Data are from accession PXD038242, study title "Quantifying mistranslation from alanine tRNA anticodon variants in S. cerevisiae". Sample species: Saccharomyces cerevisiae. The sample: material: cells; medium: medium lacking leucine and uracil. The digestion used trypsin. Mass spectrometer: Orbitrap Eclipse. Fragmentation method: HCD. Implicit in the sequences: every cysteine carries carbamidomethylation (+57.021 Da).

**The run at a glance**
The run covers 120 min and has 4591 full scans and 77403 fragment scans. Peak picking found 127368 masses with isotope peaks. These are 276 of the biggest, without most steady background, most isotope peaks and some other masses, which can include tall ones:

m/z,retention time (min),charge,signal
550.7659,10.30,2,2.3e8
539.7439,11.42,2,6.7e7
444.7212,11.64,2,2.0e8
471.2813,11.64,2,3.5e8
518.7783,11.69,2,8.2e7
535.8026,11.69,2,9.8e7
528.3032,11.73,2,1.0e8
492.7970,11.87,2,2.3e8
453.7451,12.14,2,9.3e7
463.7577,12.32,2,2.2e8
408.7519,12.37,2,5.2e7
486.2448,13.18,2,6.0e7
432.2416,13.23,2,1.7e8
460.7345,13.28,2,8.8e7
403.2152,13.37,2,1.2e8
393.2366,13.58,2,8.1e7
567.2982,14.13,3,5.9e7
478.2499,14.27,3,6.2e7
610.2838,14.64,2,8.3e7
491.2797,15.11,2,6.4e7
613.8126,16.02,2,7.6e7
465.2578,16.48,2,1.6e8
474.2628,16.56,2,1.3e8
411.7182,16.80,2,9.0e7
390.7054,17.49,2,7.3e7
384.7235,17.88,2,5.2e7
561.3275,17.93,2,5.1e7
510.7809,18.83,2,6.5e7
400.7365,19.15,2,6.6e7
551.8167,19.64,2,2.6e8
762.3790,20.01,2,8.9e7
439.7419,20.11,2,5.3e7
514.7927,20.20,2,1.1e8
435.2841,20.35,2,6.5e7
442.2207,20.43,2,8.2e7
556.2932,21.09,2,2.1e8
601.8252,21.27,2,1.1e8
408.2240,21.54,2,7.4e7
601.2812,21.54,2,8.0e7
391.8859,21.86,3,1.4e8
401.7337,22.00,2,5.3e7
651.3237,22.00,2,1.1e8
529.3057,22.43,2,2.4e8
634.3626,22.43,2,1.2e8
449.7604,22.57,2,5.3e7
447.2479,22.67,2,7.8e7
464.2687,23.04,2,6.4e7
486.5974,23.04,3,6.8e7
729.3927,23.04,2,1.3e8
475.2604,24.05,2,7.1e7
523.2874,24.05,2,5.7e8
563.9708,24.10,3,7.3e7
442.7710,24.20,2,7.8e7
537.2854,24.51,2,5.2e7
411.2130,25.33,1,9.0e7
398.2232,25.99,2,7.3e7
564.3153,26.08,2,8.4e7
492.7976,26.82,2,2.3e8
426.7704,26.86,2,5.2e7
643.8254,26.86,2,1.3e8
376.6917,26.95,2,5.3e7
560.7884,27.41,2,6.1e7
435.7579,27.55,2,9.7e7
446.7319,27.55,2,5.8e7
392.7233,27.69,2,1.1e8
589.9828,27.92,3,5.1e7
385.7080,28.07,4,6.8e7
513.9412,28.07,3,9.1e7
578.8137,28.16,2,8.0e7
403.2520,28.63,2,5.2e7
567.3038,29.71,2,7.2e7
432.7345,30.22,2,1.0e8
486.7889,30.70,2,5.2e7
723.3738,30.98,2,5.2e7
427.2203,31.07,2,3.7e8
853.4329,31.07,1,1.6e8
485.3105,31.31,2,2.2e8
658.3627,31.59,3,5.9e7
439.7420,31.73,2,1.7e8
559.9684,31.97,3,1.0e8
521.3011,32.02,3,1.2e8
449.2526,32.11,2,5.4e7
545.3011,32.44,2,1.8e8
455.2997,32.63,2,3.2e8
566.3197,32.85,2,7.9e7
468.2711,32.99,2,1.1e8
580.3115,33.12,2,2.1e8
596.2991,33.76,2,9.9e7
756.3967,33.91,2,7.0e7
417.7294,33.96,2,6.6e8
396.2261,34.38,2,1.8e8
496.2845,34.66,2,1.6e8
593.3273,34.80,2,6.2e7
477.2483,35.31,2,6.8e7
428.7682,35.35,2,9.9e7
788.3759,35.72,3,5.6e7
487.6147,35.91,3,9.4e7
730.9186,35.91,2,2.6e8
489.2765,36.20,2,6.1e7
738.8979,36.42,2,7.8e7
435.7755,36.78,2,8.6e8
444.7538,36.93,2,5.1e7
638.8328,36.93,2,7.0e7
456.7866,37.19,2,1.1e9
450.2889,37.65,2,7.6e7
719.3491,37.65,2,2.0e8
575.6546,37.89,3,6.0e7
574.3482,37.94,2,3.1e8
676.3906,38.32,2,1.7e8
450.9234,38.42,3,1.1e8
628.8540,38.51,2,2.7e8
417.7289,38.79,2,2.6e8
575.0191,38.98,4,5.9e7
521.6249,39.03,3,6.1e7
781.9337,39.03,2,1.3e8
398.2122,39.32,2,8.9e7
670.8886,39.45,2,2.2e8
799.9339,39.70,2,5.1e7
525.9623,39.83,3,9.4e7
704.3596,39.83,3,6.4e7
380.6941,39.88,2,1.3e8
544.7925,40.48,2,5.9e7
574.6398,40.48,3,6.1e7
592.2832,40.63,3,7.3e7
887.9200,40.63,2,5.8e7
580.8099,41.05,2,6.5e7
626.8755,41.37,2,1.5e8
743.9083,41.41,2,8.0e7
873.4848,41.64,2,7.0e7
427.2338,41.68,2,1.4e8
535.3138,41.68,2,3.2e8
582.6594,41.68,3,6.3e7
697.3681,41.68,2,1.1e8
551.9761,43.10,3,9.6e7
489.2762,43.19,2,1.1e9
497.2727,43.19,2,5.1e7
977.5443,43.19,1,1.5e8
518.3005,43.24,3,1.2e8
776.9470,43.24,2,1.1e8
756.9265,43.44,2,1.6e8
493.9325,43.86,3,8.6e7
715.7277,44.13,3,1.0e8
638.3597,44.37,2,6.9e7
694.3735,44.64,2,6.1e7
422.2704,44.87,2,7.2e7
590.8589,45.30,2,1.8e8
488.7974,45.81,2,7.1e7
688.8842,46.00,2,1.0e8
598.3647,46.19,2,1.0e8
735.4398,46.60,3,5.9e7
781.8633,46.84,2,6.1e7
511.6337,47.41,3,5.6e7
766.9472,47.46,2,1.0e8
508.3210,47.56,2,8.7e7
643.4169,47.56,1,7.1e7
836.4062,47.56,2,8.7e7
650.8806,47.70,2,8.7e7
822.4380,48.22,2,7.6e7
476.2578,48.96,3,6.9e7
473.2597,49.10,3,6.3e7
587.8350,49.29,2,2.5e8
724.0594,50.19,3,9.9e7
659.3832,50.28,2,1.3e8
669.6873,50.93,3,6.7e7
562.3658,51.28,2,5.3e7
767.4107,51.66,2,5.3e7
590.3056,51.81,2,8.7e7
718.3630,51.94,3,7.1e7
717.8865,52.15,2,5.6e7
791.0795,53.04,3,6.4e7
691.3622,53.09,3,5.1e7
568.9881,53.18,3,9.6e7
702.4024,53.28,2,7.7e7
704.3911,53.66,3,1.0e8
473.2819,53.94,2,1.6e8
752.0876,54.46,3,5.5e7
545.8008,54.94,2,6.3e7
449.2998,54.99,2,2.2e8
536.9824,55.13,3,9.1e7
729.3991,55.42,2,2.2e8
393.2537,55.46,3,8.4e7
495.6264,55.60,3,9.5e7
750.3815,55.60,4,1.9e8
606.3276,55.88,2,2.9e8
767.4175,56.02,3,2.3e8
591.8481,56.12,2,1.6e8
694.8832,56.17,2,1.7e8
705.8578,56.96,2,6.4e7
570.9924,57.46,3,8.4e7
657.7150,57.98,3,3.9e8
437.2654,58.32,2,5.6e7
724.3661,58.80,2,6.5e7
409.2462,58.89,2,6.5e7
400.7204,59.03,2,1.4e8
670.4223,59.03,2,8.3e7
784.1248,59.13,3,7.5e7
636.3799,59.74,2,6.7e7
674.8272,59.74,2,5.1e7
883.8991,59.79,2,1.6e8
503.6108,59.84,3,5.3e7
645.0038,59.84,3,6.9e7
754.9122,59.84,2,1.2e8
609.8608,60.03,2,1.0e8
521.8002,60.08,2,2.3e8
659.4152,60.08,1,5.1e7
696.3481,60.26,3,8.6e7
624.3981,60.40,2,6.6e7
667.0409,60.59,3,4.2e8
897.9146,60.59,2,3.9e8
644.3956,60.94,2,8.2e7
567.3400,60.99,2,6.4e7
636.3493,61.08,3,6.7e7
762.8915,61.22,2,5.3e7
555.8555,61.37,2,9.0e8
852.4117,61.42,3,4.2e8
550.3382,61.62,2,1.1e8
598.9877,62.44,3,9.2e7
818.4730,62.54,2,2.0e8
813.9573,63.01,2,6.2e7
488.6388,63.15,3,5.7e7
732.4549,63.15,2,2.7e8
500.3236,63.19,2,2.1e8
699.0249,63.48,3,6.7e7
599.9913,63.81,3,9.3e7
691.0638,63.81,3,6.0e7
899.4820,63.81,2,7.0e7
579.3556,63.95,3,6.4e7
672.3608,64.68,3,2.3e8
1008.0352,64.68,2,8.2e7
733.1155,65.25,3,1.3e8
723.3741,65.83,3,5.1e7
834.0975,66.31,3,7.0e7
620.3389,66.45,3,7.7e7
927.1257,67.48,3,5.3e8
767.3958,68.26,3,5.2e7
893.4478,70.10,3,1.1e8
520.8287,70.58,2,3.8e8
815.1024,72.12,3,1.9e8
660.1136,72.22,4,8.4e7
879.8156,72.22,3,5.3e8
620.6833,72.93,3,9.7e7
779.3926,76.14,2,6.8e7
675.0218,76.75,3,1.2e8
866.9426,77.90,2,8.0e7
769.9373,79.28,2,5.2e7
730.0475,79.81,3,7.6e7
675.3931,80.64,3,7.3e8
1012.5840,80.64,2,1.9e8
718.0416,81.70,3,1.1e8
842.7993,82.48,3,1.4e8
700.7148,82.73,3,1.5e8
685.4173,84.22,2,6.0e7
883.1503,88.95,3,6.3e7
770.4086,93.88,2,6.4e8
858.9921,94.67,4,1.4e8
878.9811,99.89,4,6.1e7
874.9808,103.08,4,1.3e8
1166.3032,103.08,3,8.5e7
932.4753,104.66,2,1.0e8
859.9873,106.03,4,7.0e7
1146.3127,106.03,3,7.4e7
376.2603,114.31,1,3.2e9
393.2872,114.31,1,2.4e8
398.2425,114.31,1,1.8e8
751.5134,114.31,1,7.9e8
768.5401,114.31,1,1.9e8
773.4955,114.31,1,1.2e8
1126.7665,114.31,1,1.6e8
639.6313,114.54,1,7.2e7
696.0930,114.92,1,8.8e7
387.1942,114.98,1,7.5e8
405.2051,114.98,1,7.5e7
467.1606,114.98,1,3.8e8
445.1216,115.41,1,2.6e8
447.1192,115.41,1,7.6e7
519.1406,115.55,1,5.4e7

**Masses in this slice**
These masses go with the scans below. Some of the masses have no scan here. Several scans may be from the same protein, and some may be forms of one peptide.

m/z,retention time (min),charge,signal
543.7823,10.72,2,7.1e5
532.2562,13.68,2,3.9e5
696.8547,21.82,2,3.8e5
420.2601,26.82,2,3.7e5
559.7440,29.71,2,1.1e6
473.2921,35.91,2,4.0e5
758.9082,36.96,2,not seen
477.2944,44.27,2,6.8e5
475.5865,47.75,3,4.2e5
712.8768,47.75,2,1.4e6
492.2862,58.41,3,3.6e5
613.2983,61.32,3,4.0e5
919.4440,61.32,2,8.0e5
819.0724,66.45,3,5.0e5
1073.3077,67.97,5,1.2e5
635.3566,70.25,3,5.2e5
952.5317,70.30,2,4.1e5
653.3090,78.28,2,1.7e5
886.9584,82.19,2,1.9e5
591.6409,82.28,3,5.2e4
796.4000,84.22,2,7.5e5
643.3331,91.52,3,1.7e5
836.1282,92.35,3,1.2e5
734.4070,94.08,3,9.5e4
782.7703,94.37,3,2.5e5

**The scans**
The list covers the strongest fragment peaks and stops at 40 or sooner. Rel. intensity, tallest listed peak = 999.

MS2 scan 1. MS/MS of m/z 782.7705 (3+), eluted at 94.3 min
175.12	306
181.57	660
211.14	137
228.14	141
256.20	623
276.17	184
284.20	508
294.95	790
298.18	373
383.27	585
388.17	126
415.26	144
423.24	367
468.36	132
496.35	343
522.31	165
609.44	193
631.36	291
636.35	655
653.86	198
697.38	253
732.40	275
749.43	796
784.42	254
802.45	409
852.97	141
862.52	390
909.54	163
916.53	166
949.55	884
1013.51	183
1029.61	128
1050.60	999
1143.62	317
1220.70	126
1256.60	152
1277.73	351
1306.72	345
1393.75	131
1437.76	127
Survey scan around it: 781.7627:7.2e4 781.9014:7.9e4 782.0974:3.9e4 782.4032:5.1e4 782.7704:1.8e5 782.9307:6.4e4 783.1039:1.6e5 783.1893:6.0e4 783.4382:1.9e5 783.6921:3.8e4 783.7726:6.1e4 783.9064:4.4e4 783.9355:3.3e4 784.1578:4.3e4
Labelled peaks: 175.12 (y1); 276.17 (y2); 423.24 (y3); 522.31 (y4); 636.35 (y5); 749.43 (y6); 862.52 (y7); 949.55 (y8); 1050.60 (y9); 1220.70 (y10); 1277.73 (y11); 1437.76 (y12); 284.20 (b2); 383.27 (b3); 496.35 (b4); 609.44 (b5); 909.54 (b9); 732.40 (y6-NH3); 256.20 (a2); 468.36 (a4); 228.14 (int(GK[Acetyl])); 388.17 (int(CGK[Acetyl])); 415.26 (int(TSLL))
Likeliest peptide: K[Acetyl]IVILGDGACGK[Acetyl]TSLLNVFTR
Confidence in the match: 90%
From: GTP-binding protein RHO3 (RHO3, Q00245)

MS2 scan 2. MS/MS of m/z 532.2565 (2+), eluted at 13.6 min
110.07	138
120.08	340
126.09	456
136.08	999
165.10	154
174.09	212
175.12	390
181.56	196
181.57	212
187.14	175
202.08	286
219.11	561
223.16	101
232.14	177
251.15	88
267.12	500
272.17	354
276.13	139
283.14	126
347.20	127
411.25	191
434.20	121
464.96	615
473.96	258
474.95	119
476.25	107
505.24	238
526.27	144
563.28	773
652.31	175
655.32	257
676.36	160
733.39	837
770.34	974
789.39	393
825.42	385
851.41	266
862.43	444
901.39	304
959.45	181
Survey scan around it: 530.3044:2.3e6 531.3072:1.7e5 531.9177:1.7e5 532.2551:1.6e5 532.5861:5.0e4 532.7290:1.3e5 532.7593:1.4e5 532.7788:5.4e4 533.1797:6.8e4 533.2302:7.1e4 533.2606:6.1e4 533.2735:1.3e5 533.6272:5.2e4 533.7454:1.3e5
Labelled peaks: 175.12 (y1); 347.20 (y3); 476.25 (y4); 563.28 (y5); 676.36 (y6); 733.39 (y7); 862.43 (y8); 202.08 (b2); 174.09 (a2)
Likeliest peptide: NSEGISEATR
Confidence in the match: 99%
From: Imitation switch two complex protein 1 (ITC1, P53125)
Probably co-isolated: YMDEDVHR, 2+, precursor 532.73. Ions: 411.25 (y3); 526.27 (y4); 655.32 (y5); 770.34 (y6); 901.39 (y7)

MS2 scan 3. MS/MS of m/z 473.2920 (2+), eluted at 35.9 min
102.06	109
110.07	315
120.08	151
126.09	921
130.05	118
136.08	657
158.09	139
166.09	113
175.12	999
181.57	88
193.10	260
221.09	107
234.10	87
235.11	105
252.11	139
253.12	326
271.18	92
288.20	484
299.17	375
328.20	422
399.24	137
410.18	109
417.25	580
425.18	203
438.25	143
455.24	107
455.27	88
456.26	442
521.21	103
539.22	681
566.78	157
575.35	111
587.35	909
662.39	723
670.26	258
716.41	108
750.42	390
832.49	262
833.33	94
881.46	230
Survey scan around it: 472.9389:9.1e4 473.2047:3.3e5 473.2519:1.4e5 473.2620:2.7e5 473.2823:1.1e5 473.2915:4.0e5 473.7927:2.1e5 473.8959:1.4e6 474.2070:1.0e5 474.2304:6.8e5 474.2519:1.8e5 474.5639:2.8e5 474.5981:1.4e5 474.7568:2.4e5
Labelled peaks: 175.12 (y1); 288.20 (y2); 575.35 (y5); 662.39 (y6); 832.49 (y7); 158.09 (y1-NH3); 271.18 (y2-NH3); 126.09 (imm K(ac)-NH3)
Likeliest peptide: IK[Acetyl]SSLSLR
Confidence in the match: 98%
From: Imitation switch two complex protein 1 (ITC1, P53125)

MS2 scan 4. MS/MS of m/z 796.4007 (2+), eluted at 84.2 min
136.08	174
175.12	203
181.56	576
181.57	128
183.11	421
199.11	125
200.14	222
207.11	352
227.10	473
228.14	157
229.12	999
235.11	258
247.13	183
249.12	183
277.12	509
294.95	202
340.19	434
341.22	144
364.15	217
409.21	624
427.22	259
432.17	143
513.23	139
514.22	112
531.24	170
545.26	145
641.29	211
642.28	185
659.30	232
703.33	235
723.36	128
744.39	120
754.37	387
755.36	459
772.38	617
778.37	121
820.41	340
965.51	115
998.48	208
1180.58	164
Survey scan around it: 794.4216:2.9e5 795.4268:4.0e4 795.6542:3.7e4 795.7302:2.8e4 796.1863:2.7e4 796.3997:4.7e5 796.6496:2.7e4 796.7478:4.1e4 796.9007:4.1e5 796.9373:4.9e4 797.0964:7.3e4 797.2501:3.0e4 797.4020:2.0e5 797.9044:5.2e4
Labelled peaks: 247.13 (y2); 723.36 (y6); 820.41 (y7); 228.14 (b2); 531.24 (b5); 659.30 (b6); 772.38 (b7); 998.48 (b9); 229.12 (y2-H2O); 513.23 (b5-H2O); 514.22 (b5-NH3); 641.29 (b6-H2O); 642.28 (b6-NH3); 754.37 (b7-H2O); 755.36 (b7-NH3); 1180.58 (b11-H2O); 200.14 (a2); 744.39 (a7); 199.11 (int(PE-CO)); 207.11 (int(SF-CO)); 227.10 (int(PE)); 235.11 (int(SF)); 249.12 (int(FE-CO)); 277.12 (int(FE)); 340.19 (int(LPE)); 364.15 (int(SFE)); 427.22 (int(PELS)); 432.17 (int(STDQ)); 703.33 (int(PELSFE))
Likeliest peptide: QVSTDQLPELSFEV
Confidence in the match: 99%
From: Golgi apparatus membrane protein TVP38 (TVP38, P36164)

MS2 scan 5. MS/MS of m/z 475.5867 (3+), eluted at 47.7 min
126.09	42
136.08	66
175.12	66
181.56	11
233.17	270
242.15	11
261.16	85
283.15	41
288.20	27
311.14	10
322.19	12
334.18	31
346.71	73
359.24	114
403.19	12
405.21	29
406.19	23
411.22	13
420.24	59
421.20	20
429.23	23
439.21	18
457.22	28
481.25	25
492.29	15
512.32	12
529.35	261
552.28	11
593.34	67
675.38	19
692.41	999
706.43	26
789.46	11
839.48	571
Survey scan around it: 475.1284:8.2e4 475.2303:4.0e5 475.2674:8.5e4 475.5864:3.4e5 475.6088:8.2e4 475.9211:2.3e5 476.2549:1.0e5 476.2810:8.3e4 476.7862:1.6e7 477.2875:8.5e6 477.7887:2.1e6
Labelled peaks: 175.12 (y1); 322.19 (y2); 492.29 (y3); 593.34 (y4); 706.43 (y5); 403.19 (b4); 552.28 (b10++); 789.46 (y6-H2O); 126.09 (imm K(ac)-NH3)
Likeliest peptide: SDISQSTITK[Acetyl]FR
Confidence in the match: 90%
From: Nucleolar protein 9 (NOP9, P47077)

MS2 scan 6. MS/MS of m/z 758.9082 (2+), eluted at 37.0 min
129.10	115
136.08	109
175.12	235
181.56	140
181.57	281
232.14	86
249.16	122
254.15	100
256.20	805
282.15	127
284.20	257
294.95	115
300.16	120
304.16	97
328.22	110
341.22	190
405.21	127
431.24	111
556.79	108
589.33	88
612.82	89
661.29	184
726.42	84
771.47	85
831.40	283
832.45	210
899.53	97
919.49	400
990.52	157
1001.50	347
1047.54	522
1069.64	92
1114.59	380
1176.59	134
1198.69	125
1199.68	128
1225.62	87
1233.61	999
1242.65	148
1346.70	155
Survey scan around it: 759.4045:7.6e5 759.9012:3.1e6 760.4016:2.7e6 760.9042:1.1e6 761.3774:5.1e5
Labelled peaks: 175.12 (y1); 304.16 (y2); 589.33 (y5); 832.45 (y8); 919.49 (y9); 990.52 (y10); 1047.54 (y11); 1176.59 (y12); 1233.61 (y13); 1346.70 (y14); 284.20 (b2); 341.22 (b3); 1114.59 (b12); 256.20 (a2); 282.15 (int(LGE-H2O)); 300.16 (int(LGE))
Likeliest peptide: K[Acetyl]LGEGASGSVSVVER
Confidence in the match: 99%
From: Probable serine/threonine-protein kinase RTK1 (RTK1, Q12100)

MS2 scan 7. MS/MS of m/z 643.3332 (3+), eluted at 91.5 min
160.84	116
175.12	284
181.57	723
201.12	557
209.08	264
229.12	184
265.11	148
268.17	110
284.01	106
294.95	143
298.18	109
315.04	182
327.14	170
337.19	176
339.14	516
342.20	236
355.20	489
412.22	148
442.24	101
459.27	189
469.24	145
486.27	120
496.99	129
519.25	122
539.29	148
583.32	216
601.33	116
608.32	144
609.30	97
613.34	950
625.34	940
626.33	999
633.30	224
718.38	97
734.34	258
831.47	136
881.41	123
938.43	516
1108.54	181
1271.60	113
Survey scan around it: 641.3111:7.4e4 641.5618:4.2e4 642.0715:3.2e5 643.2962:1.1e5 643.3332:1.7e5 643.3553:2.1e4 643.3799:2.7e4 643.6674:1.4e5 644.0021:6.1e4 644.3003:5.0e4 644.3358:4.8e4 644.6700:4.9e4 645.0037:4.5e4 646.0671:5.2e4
Labelled peaks: 175.12 (y1); 519.25 (y5); 633.30 (y6); 734.34 (y7); 881.41 (y8); 938.43 (y9); 1108.54 (y10); 1271.60 (y11); 229.12 (b2); 342.20 (b3); 201.12 (a2)
Likeliest peptide: DIITTLYK[Acetyl]GFTNGAESR
Confidence in the match: 99%
From: Nucleolar protein 9 (NOP9, P47077)

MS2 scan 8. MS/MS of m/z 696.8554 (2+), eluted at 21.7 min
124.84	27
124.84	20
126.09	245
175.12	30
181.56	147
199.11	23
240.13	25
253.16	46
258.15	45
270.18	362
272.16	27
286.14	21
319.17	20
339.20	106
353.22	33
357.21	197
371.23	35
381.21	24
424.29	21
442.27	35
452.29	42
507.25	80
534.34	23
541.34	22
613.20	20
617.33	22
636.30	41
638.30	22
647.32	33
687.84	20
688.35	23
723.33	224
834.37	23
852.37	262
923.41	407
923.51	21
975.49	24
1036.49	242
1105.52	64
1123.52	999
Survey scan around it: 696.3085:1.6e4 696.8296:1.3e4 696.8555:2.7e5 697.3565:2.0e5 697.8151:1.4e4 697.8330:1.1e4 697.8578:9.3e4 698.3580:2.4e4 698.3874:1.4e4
Labelled peaks: 175.12 (y1); 319.17 (y3); 507.25 (y5); 636.30 (y6); 723.33 (y7); 852.37 (y8); 923.41 (y9); 1036.49 (y10); 1123.52 (y11); 647.32 (y12++); 270.18 (b2); 357.21 (b3); 541.34 (b5); 834.37 (y8-H2O); 1105.52 (y11-H2O); 253.16 (b2-NH3); 339.20 (b3-H2O); 452.29 (b4-H2O); 687.84 (precursor-H2O++); 240.13 (int(K[Acetyl]S-H2O)); 258.15 (int(K[Acetyl]S)); 272.16 (int(SLA)); 353.22 (int(K[Acetyl]SL-H2O)); 371.23 (int(K[Acetyl]SL)); 442.27 (int(K[Acetyl]SLA)); 126.09 (imm K(ac)-NH3); 688.35 (precursor-H2O++ M+1)
Likeliest peptide: VK[Acetyl]SLAESESTGSR
Confidence in the match: 99%
From: Golgi apparatus membrane protein TVP38 (TVP38, P36164)

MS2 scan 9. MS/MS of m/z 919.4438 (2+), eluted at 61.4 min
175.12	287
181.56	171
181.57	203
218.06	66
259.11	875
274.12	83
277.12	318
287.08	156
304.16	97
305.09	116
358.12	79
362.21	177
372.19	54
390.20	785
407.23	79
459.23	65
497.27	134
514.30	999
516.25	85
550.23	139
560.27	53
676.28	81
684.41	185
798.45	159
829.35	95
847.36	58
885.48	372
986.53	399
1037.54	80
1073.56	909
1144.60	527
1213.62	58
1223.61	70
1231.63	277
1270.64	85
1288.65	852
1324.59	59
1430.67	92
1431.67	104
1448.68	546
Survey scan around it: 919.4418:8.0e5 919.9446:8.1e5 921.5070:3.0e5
Labelled peaks: 175.12 (y1); 304.16 (y2); 514.30 (y4); 684.41 (y5); 798.45 (y6); 885.48 (y7); 986.53 (y8); 1073.56 (y9); 1144.60 (y10); 1231.63 (y11); 1288.65 (y12); 1448.68 (y13); 277.12 (b2); 390.20 (b3); 550.23 (b4); 1324.59 (b12); 497.27 (y4-NH3); 1213.62 (y11-H2O); 1270.64 (y12-H2O); 1430.67 (y13-H2O); 1431.67 (y13-NH3); 259.11 (b2-H2O); 372.19 (b3-H2O); 676.28 (b6-H2O); 362.21 (a3); 218.06 (int(CG)); 274.12 (int(LC)); 287.08 (int(CGS-H2O)); 305.09 (int(CGS))
Likeliest peptide: [Acetyl]-SFLCGSASTSNK[Acetyl]PIER
Confidence in the match: 99%
From: GTP-binding protein RHO3 (RHO3, Q00245)

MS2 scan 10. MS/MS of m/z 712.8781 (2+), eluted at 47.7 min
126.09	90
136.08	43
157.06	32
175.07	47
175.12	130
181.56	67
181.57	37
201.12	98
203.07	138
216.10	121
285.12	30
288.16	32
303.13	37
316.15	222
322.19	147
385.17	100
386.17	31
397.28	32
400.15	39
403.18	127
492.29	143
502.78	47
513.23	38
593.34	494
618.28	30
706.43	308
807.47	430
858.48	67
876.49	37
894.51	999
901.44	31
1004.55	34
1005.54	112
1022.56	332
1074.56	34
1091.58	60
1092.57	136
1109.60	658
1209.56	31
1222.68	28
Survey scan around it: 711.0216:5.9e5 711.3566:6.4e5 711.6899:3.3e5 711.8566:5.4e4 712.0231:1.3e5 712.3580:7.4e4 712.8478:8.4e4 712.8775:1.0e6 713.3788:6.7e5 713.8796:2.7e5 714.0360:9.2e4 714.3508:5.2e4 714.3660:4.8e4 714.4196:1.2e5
Same neutral mass as scan 5, at another charge and at about the same time. Shared peaks include scan 5's b4, y1, y2, y3, y4 and y5.
Labelled peaks: 175.12 (y1); 322.19 (y2); 492.29 (y3); 593.34 (y4); 706.43 (y5); 807.47 (y6); 894.51 (y7); 1022.56 (y8); 1109.60 (y9); 1222.68 (y10); 203.07 (b2); 316.15 (b3); 403.18 (b4); 618.28 (b6); 876.49 (y7-H2O); 1004.55 (y8-H2O); 1005.54 (y8-NH3); 502.78 (y8-H2O++); 1091.58 (y9-H2O); 1092.57 (y9-NH3); 385.17 (b4-H2O); 513.23 (b5-H2O); 175.07 (a2); 288.16 (a3); 201.12 (int(IS)); 216.10 (int(SQ)); 285.12 (int(SQS-H2O)); 303.13 (int(SQS)); 126.09 (imm K(ac)-NH3)
Likeliest peptide: SDISQSTITK[Acetyl]FR
Confidence in the match: 99%
From: Nucleolar protein 9 (NOP9, P47077)

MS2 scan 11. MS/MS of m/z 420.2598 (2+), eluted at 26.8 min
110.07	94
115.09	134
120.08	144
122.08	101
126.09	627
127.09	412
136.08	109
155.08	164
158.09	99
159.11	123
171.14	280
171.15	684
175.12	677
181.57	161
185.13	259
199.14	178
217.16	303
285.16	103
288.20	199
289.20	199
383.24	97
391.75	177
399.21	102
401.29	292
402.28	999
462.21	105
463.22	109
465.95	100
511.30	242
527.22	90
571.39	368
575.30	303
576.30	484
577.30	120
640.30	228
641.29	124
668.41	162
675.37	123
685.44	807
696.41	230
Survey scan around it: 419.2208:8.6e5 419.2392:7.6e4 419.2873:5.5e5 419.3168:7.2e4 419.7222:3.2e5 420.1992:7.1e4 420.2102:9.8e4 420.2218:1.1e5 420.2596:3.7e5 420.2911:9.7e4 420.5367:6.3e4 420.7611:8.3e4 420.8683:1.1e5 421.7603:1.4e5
Labelled peaks: 175.12 (y1); 288.20 (y2); 401.29 (y3); 571.39 (y4); 685.44 (y5); 391.75 (y6++); 155.08 (b2); 158.09 (y1-NH3); 668.41 (y5-NH3); 383.24 (y6-NH3++); 127.09 (a2); 126.09 (imm K(ac)-NH3)
Likeliest peptide: GPNK[Acetyl]ILR
Confidence in the match: 99%
From: Probable serine/threonine-protein kinase RTK1 (RTK1, Q12100)

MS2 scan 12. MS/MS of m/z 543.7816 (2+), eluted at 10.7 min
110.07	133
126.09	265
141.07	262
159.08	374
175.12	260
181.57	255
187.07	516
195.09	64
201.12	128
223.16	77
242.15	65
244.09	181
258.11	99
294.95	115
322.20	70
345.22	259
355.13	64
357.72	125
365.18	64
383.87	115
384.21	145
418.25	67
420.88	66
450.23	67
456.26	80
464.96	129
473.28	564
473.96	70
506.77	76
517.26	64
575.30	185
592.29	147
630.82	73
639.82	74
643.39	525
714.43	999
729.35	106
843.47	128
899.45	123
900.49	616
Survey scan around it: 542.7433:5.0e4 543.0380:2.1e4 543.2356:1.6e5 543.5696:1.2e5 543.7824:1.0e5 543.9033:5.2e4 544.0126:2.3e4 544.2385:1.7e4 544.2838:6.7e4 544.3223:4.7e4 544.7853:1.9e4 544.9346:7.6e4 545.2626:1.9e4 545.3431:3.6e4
Labelled peaks: 175.12 (y1); 345.22 (y2); 473.28 (y3); 643.39 (y4); 322.20 (y4++); 714.43 (y5); 357.72 (y5++); 843.47 (y6); 900.49 (y7); 187.07 (b2); 244.09 (b3); 456.26 (y3-NH3); 355.13 (b4-H2O); 159.08 (a2); 242.15 (int(AK[Acetyl])); 258.11 (int(GEA)); 126.09 (imm K(ac)-NH3)
Likeliest peptide: GEGEAK[Acetyl]QK[Acetyl]R
Confidence in the match: 90%
From: Imitation switch two complex protein 1 (ITC1, P53125)

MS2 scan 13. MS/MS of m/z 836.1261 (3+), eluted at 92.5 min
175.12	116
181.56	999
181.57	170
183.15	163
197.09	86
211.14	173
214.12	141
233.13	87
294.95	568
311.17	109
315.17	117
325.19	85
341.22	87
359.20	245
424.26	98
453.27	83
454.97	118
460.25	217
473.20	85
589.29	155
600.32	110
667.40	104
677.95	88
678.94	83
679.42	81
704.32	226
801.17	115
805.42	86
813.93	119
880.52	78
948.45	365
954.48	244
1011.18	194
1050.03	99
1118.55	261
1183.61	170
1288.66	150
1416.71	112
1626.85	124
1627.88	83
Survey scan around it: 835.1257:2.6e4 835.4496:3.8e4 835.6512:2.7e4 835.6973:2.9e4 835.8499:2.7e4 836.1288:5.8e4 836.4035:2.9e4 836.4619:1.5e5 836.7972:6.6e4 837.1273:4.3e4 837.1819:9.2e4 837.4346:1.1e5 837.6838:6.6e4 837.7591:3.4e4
Labelled peaks: 175.12 (y1); 359.20 (y3); 460.25 (y4); 589.29 (y5); 704.32 (y6); 948.45 (y8); 1118.55 (y9); 1288.66 (y10); 1416.71 (y11); 1626.85 (y13); 813.93 (y13++); 214.12 (b2); 311.17 (b3); 424.26 (b4); 880.52 (b8); 805.42 (y13-NH3++); 197.09 (b2-NH3); 325.19 (int(NPL)); 453.27 (int(PLIE)); 667.40 (int(PLIELT)); 679.42 (int(PIQK[Acetyl]K[Acetyl]))
Likeliest peptide: VNPLIELTPIQK[Acetyl]K[Acetyl]IMDETPSR
Confidence in the match: 90%
From: Imitation switch two complex protein 1 (ITC1, P53125)

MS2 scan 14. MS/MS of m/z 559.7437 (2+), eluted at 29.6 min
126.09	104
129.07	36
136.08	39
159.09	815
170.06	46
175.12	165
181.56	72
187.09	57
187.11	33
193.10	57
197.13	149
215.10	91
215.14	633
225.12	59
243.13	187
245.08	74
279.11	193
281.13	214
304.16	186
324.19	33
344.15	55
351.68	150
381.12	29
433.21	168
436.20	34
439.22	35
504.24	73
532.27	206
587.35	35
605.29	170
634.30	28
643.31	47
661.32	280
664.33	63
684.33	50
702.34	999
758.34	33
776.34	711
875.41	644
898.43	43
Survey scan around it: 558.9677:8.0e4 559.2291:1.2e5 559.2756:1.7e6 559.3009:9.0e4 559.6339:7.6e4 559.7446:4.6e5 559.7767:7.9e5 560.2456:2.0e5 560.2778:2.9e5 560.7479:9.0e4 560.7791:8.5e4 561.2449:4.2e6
Labelled peaks: 175.12 (y1); 304.16 (y2); 433.21 (y3); 504.24 (y4); 605.29 (y5); 702.34 (y6); 351.68 (y6++); 684.33 (y6-H2O); 436.20 (y7-NH3++); 159.09 (imm W)
Likeliest peptide: DDWPTAEER
Confidence in the match: 99%
From: Nucleolar protein 9 (NOP9, P47077)

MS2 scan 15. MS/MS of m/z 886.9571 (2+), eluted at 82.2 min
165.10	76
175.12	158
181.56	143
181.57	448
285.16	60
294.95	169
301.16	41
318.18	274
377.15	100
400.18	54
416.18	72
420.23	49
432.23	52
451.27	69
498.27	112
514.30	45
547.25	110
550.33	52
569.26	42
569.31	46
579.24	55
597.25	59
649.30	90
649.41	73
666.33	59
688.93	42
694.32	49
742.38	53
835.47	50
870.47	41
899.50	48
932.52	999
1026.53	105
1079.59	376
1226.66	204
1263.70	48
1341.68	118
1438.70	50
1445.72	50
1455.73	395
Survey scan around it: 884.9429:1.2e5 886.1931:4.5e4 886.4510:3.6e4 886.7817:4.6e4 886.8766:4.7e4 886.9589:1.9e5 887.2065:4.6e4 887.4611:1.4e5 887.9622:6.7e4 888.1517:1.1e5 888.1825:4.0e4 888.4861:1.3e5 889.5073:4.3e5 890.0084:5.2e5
Labelled peaks: 175.12 (y1); 451.27 (y3); 550.33 (y4); 649.41 (y5); 835.47 (y7); 932.52 (y8); 1079.59 (y9); 1226.66 (y10); 1341.68 (y11); 1455.73 (y12); 318.18 (b2); 432.23 (b3); 547.25 (b4); 694.32 (b5); 1438.70 (y12-NH3); 301.16 (b2-NH3); 666.33 (a5); 285.16 (int(K[Acetyl]N)); 377.15 (int(NDF)); 400.18 (int(K[Acetyl]ND))
Likeliest peptide: FK[Acetyl]NDFFPGEVVYLR
Confidence in the match: 98%
From: Imitation switch two complex protein 1 (ITC1, P53125)

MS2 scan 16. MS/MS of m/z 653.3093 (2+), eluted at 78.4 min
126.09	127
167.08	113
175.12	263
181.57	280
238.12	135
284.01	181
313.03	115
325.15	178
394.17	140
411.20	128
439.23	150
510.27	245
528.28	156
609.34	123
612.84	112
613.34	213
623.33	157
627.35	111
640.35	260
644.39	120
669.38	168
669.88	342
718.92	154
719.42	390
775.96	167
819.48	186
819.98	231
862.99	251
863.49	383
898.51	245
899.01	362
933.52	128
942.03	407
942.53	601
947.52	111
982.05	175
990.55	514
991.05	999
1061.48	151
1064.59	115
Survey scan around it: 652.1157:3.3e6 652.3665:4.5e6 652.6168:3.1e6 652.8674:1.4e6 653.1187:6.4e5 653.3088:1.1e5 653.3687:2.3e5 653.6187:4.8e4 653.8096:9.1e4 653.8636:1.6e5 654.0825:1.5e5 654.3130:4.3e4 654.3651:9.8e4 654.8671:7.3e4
Labelled peaks: 175.12 (y1); 1061.48 (y8)
Likeliest peptide: IMDWLDNWGR
Confidence in the match: 60%
Lower-ranked matches: other - 40%
From: Imitation switch two complex protein 1 (ITC1, P53125), if the peptide is right

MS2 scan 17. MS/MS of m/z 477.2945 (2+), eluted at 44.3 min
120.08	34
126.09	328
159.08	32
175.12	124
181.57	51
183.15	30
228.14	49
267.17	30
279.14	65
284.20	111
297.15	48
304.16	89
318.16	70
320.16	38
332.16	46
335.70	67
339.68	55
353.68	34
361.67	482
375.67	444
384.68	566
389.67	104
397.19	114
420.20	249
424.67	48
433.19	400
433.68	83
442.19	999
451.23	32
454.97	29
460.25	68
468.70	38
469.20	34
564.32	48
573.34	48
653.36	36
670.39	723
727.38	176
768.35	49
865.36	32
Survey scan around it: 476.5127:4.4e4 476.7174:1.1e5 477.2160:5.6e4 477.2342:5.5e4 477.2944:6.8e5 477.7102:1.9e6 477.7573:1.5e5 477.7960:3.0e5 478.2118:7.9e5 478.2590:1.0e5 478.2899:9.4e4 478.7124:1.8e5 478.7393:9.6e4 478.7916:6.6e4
Labelled peaks: 175.12 (y1); 460.25 (y4); 573.34 (y5); 670.39 (y6); 335.70 (y6++); 284.20 (b2); 653.36 (y6-NH3); 267.17 (b2-NH3); 126.09 (imm K(ac)-NH3)
Likeliest peptide: LK[Acetyl]PLGLDR
Confidence in the match: 80%
Lower-ranked matches: other - 20%
From: Imitation switch two complex protein 1 (ITC1, P53125), if the peptide is right

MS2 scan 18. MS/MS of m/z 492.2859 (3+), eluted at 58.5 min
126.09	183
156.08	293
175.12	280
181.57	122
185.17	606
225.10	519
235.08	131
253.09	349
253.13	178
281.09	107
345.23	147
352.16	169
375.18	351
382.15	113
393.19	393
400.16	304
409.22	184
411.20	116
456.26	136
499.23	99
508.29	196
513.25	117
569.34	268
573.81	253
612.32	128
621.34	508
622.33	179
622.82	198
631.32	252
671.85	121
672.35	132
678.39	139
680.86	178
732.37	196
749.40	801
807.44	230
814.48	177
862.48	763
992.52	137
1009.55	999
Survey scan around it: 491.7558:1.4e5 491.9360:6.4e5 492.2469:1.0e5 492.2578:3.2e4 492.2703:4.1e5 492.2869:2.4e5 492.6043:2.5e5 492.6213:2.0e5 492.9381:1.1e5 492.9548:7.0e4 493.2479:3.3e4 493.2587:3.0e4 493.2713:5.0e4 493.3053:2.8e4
Labelled peaks: 175.12 (y1); 409.22 (y3); 508.29 (y4); 678.39 (y5); 807.44 (y6); 456.26 (b4); 569.34 (b5); 126.09 (imm K(ac)-NH3)
Likeliest peptide: RLDALVEK[Acetyl]VYAR
Confidence in the match: 90%
From: Imitation switch two complex protein 1 (ITC1, P53125)

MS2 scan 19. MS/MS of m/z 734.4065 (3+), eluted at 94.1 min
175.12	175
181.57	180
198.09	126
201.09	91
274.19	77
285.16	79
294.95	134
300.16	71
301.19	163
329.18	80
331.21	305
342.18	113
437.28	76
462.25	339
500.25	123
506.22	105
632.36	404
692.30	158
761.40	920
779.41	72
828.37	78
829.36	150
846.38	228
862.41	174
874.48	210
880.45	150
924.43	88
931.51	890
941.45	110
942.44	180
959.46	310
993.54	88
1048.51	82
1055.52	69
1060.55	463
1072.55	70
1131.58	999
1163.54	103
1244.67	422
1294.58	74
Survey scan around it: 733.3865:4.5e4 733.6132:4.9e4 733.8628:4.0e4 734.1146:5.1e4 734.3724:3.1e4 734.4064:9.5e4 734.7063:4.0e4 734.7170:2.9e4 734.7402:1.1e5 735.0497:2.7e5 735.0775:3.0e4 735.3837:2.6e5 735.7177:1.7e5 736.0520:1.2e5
Labelled peaks: 175.12 (y1); 779.41 (y6); 880.45 (y7); 993.54 (y8); 342.18 (b3); 761.40 (y6-H2O)
Likeliest peptide: GNK[Acetyl]VNK[Acetyl]QIEILTDLVNYR
Confidence in the match: 40%
Lower-ranked matches: other - 60%
From: Imitation switch two complex protein 1 (ITC1, P53125), if the peptide is right

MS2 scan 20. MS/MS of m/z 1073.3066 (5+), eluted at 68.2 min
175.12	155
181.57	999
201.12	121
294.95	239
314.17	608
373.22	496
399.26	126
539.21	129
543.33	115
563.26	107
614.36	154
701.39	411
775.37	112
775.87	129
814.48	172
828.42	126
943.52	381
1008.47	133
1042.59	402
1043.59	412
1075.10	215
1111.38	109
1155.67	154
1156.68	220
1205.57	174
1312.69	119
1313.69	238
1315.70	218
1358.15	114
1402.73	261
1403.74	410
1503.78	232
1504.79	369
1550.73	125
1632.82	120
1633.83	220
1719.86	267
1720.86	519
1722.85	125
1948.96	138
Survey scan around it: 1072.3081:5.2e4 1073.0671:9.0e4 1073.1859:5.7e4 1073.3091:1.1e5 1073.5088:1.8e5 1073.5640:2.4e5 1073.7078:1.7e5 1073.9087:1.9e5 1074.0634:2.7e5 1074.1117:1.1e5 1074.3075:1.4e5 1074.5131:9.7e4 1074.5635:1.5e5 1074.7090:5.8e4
Labelled peaks: -
Likeliest peptide: unidentified

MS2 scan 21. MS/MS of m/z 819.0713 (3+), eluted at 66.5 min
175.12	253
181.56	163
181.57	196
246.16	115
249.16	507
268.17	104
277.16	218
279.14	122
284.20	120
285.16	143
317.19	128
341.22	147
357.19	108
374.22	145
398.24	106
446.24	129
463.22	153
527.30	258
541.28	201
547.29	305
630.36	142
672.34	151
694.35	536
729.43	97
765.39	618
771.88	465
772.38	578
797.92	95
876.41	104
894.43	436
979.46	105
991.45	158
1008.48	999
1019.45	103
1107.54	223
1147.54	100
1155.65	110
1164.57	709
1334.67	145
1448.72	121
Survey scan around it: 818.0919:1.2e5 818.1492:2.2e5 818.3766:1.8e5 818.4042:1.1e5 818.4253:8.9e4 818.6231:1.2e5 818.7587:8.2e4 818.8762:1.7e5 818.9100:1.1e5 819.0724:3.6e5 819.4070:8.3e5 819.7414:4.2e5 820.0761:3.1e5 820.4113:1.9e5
Labelled peaks: 175.12 (y1); 246.16 (y2); 317.19 (y3); 446.24 (y4); 547.29 (y5); 694.35 (y6); 765.39 (y7); 894.43 (y8); 1008.48 (y9); 1107.54 (y10); 1164.57 (y11); 1334.67 (y12); 1448.72 (y13); 277.16 (b2); 991.45 (y9-NH3); 1147.54 (y11-NH3); 772.38 (b13-H2O++); 249.16 (a2); 284.20 (int(K[Acetyl]L)); 285.16 (int(NK[Acetyl])); 398.24 (int(K[Acetyl]LN))
Likeliest peptide: YLECSAK[Acetyl]LNK[Acetyl]GVNEAFTEAAR
Confidence in the match: 90%
From: GTP-binding protein RHO3 (RHO3, Q00245)

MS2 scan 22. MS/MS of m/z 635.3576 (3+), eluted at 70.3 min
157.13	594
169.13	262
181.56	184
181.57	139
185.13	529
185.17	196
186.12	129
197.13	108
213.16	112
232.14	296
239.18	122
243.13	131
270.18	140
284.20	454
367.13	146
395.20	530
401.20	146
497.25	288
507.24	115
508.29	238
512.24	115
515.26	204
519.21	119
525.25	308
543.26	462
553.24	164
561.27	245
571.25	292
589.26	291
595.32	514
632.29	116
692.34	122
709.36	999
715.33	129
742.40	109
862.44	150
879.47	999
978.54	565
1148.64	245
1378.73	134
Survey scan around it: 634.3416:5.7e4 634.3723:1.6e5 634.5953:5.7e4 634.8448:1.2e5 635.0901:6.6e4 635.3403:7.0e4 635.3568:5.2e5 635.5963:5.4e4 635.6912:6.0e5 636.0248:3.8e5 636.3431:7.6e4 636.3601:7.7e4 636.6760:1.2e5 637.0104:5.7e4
Labelled peaks: 232.14 (y2); 395.20 (y3); 508.29 (y4); 595.32 (y5); 709.36 (y6); 879.47 (y7); 978.54 (y8); 1148.64 (y9); 1378.73 (y11); 185.13 (b2); 284.20 (b3); 692.34 (y6-NH3); 862.44 (y7-NH3); 157.13 (a2); 185.17 (int(LV-CO)); 213.16 (int(LV)); 243.13 (int(LE)); 270.18 (int(K[Acetyl]V)); 401.20 (int(TEK[Acetyl]))
Likeliest peptide: ALVLETEK[Acetyl]VK[Acetyl]NSIYGR
Confidence in the match: 90%
From: Nucleolar protein 9 (NOP9, P47077)

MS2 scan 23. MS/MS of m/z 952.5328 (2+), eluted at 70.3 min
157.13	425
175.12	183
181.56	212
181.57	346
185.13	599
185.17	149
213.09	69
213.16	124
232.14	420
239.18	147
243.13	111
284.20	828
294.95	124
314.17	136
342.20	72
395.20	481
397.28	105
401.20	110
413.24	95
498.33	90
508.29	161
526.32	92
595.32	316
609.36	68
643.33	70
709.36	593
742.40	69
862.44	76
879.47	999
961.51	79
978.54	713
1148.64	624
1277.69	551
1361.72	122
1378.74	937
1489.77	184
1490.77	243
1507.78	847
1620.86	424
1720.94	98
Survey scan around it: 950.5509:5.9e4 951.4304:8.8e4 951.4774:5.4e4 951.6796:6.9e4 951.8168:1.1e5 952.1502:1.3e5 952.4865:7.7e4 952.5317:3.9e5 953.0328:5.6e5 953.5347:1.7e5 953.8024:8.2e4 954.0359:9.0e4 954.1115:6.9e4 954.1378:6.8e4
The same neutral mass as scan 22, in a different charge state and at about the same time. Recurring here: that scan's y3, y4, y5, y6, y7, y8, y9 and y11.
Labelled peaks: 175.12 (y1); 232.14 (y2); 395.20 (y3); 508.29 (y4); 595.32 (y5); 709.36 (y6); 879.47 (y7); 978.54 (y8); 1148.64 (y9); 1277.69 (y10); 1378.74 (y11); 1507.78 (y12); 1620.86 (y13); 185.13 (b2); 284.20 (b3); 397.28 (b4); 526.32 (b5); 862.44 (y7-NH3); 961.51 (y8-NH3); 1361.72 (y11-NH3); 1489.77 (y12-H2O); 609.36 (b6-H2O); 157.13 (a2); 498.33 (a5); 185.17 (int(LV-CO)); 213.16 (int(LV)); 243.13 (int(LE)); 342.20 (int(VLE)); 401.20 (int(TEK[Acetyl])); 1490.77 (y12-H2O M+1)
Likeliest peptide: ALVLETEK[Acetyl]VK[Acetyl]NSIYGR
Confidence in the match: 90%
From: Nucleolar protein 9 (NOP9, P47077)

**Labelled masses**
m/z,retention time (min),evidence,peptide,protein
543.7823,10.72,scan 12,GEGEAK[Acetyl]QK[Acetyl]R,ITC1
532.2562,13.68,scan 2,NSEGISEATR,ITC1
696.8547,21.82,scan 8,VK[Acetyl]SLAESESTGSR,TVP38
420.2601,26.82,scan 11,GPNK[Acetyl]ILR,RTK1
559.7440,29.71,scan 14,DDWPTAEER,NOP9
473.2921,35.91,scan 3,IK[Acetyl]SSLSLR,ITC1
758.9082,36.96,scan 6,K[Acetyl]LGEGASGSVSVVER,RTK1
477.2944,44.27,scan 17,LK[Acetyl]PLGLDR (uncertain),"ITC1, if the peptide is right"
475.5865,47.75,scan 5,SDISQSTITK[Acetyl]FR,NOP9
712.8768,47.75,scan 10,SDISQSTITK[Acetyl]FR,NOP9
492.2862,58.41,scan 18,RLDALVEK[Acetyl]VYAR,ITC1
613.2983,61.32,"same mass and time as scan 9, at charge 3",[Acetyl]-SFLCGSASTSNK[Acetyl]PIER,RHO3
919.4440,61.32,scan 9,[Acetyl]-SFLCGSASTSNK[Acetyl]PIER,RHO3
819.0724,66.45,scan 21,YLECSAK[Acetyl]LNK[Acetyl]GVNEAFTEAAR,RHO3
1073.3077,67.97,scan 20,no label,-
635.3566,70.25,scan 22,ALVLETEK[Acetyl]VK[Acetyl]NSIYGR,NOP9
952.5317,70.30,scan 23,ALVLETEK[Acetyl]VK[Acetyl]NSIYGR,NOP9
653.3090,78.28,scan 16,IMDWLDNWGR (uncertain),"ITC1, if the peptide is right"
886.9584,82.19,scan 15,FK[Acetyl]NDFFPGEVVYLR,ITC1
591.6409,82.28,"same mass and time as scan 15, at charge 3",FK[Acetyl]NDFFPGEVVYLR,ITC1
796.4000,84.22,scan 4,QVSTDQLPELSFEV,TVP38
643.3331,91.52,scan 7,DIITTLYK[Acetyl]GFTNGAESR,NOP9
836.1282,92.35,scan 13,VNPLIELTPIQK[Acetyl]K[Acetyl]IMDETPSR,ITC1
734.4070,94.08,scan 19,GNK[Acetyl]VNK[Acetyl]QIEILTDLVNYR (only a guess),"ITC1, if the peptide is right"
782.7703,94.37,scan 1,K[Acetyl]IVILGDGACGK[Acetyl]TSLLNVFTR,RHO3

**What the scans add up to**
- Scans 1, 9 and 21: 3 peptides of GTP-binding protein RHO3 (RHO3, Q00245). These scans cover residues 2-38 and 188-208 of its 231 residues.
- Scans 2, 3, 12, 13, 15 and 18: 6 peptides of Imitation switch two complex protein 1 (ITC1, P53125). These scans cover residues 102-127, 595-603, 945-954, 985-1005 and 1050-1057 of its 1264 residues. Scans 16, 17 and 19 may belong here too.
- Scans 4 and 8: 2 peptides of Golgi apparatus membrane protein TVP38 (TVP38, P36164). These scans cover residues 274-286 and 324-337 of its 337 residues.
- Scans 5, 7, 10, 14, 22 and 23: 4 peptides of Nucleolar protein 9 (NOP9, P47077). These scans cover residues 264-292, 477-485 and 588-603 of its 666 residues.
- Scans 6 and 11: 2 peptides of Probable serine/threonine-protein kinase RTK1 (RTK1, Q12100). These scans cover residues 307-321 and 536-542 of its 620 residues.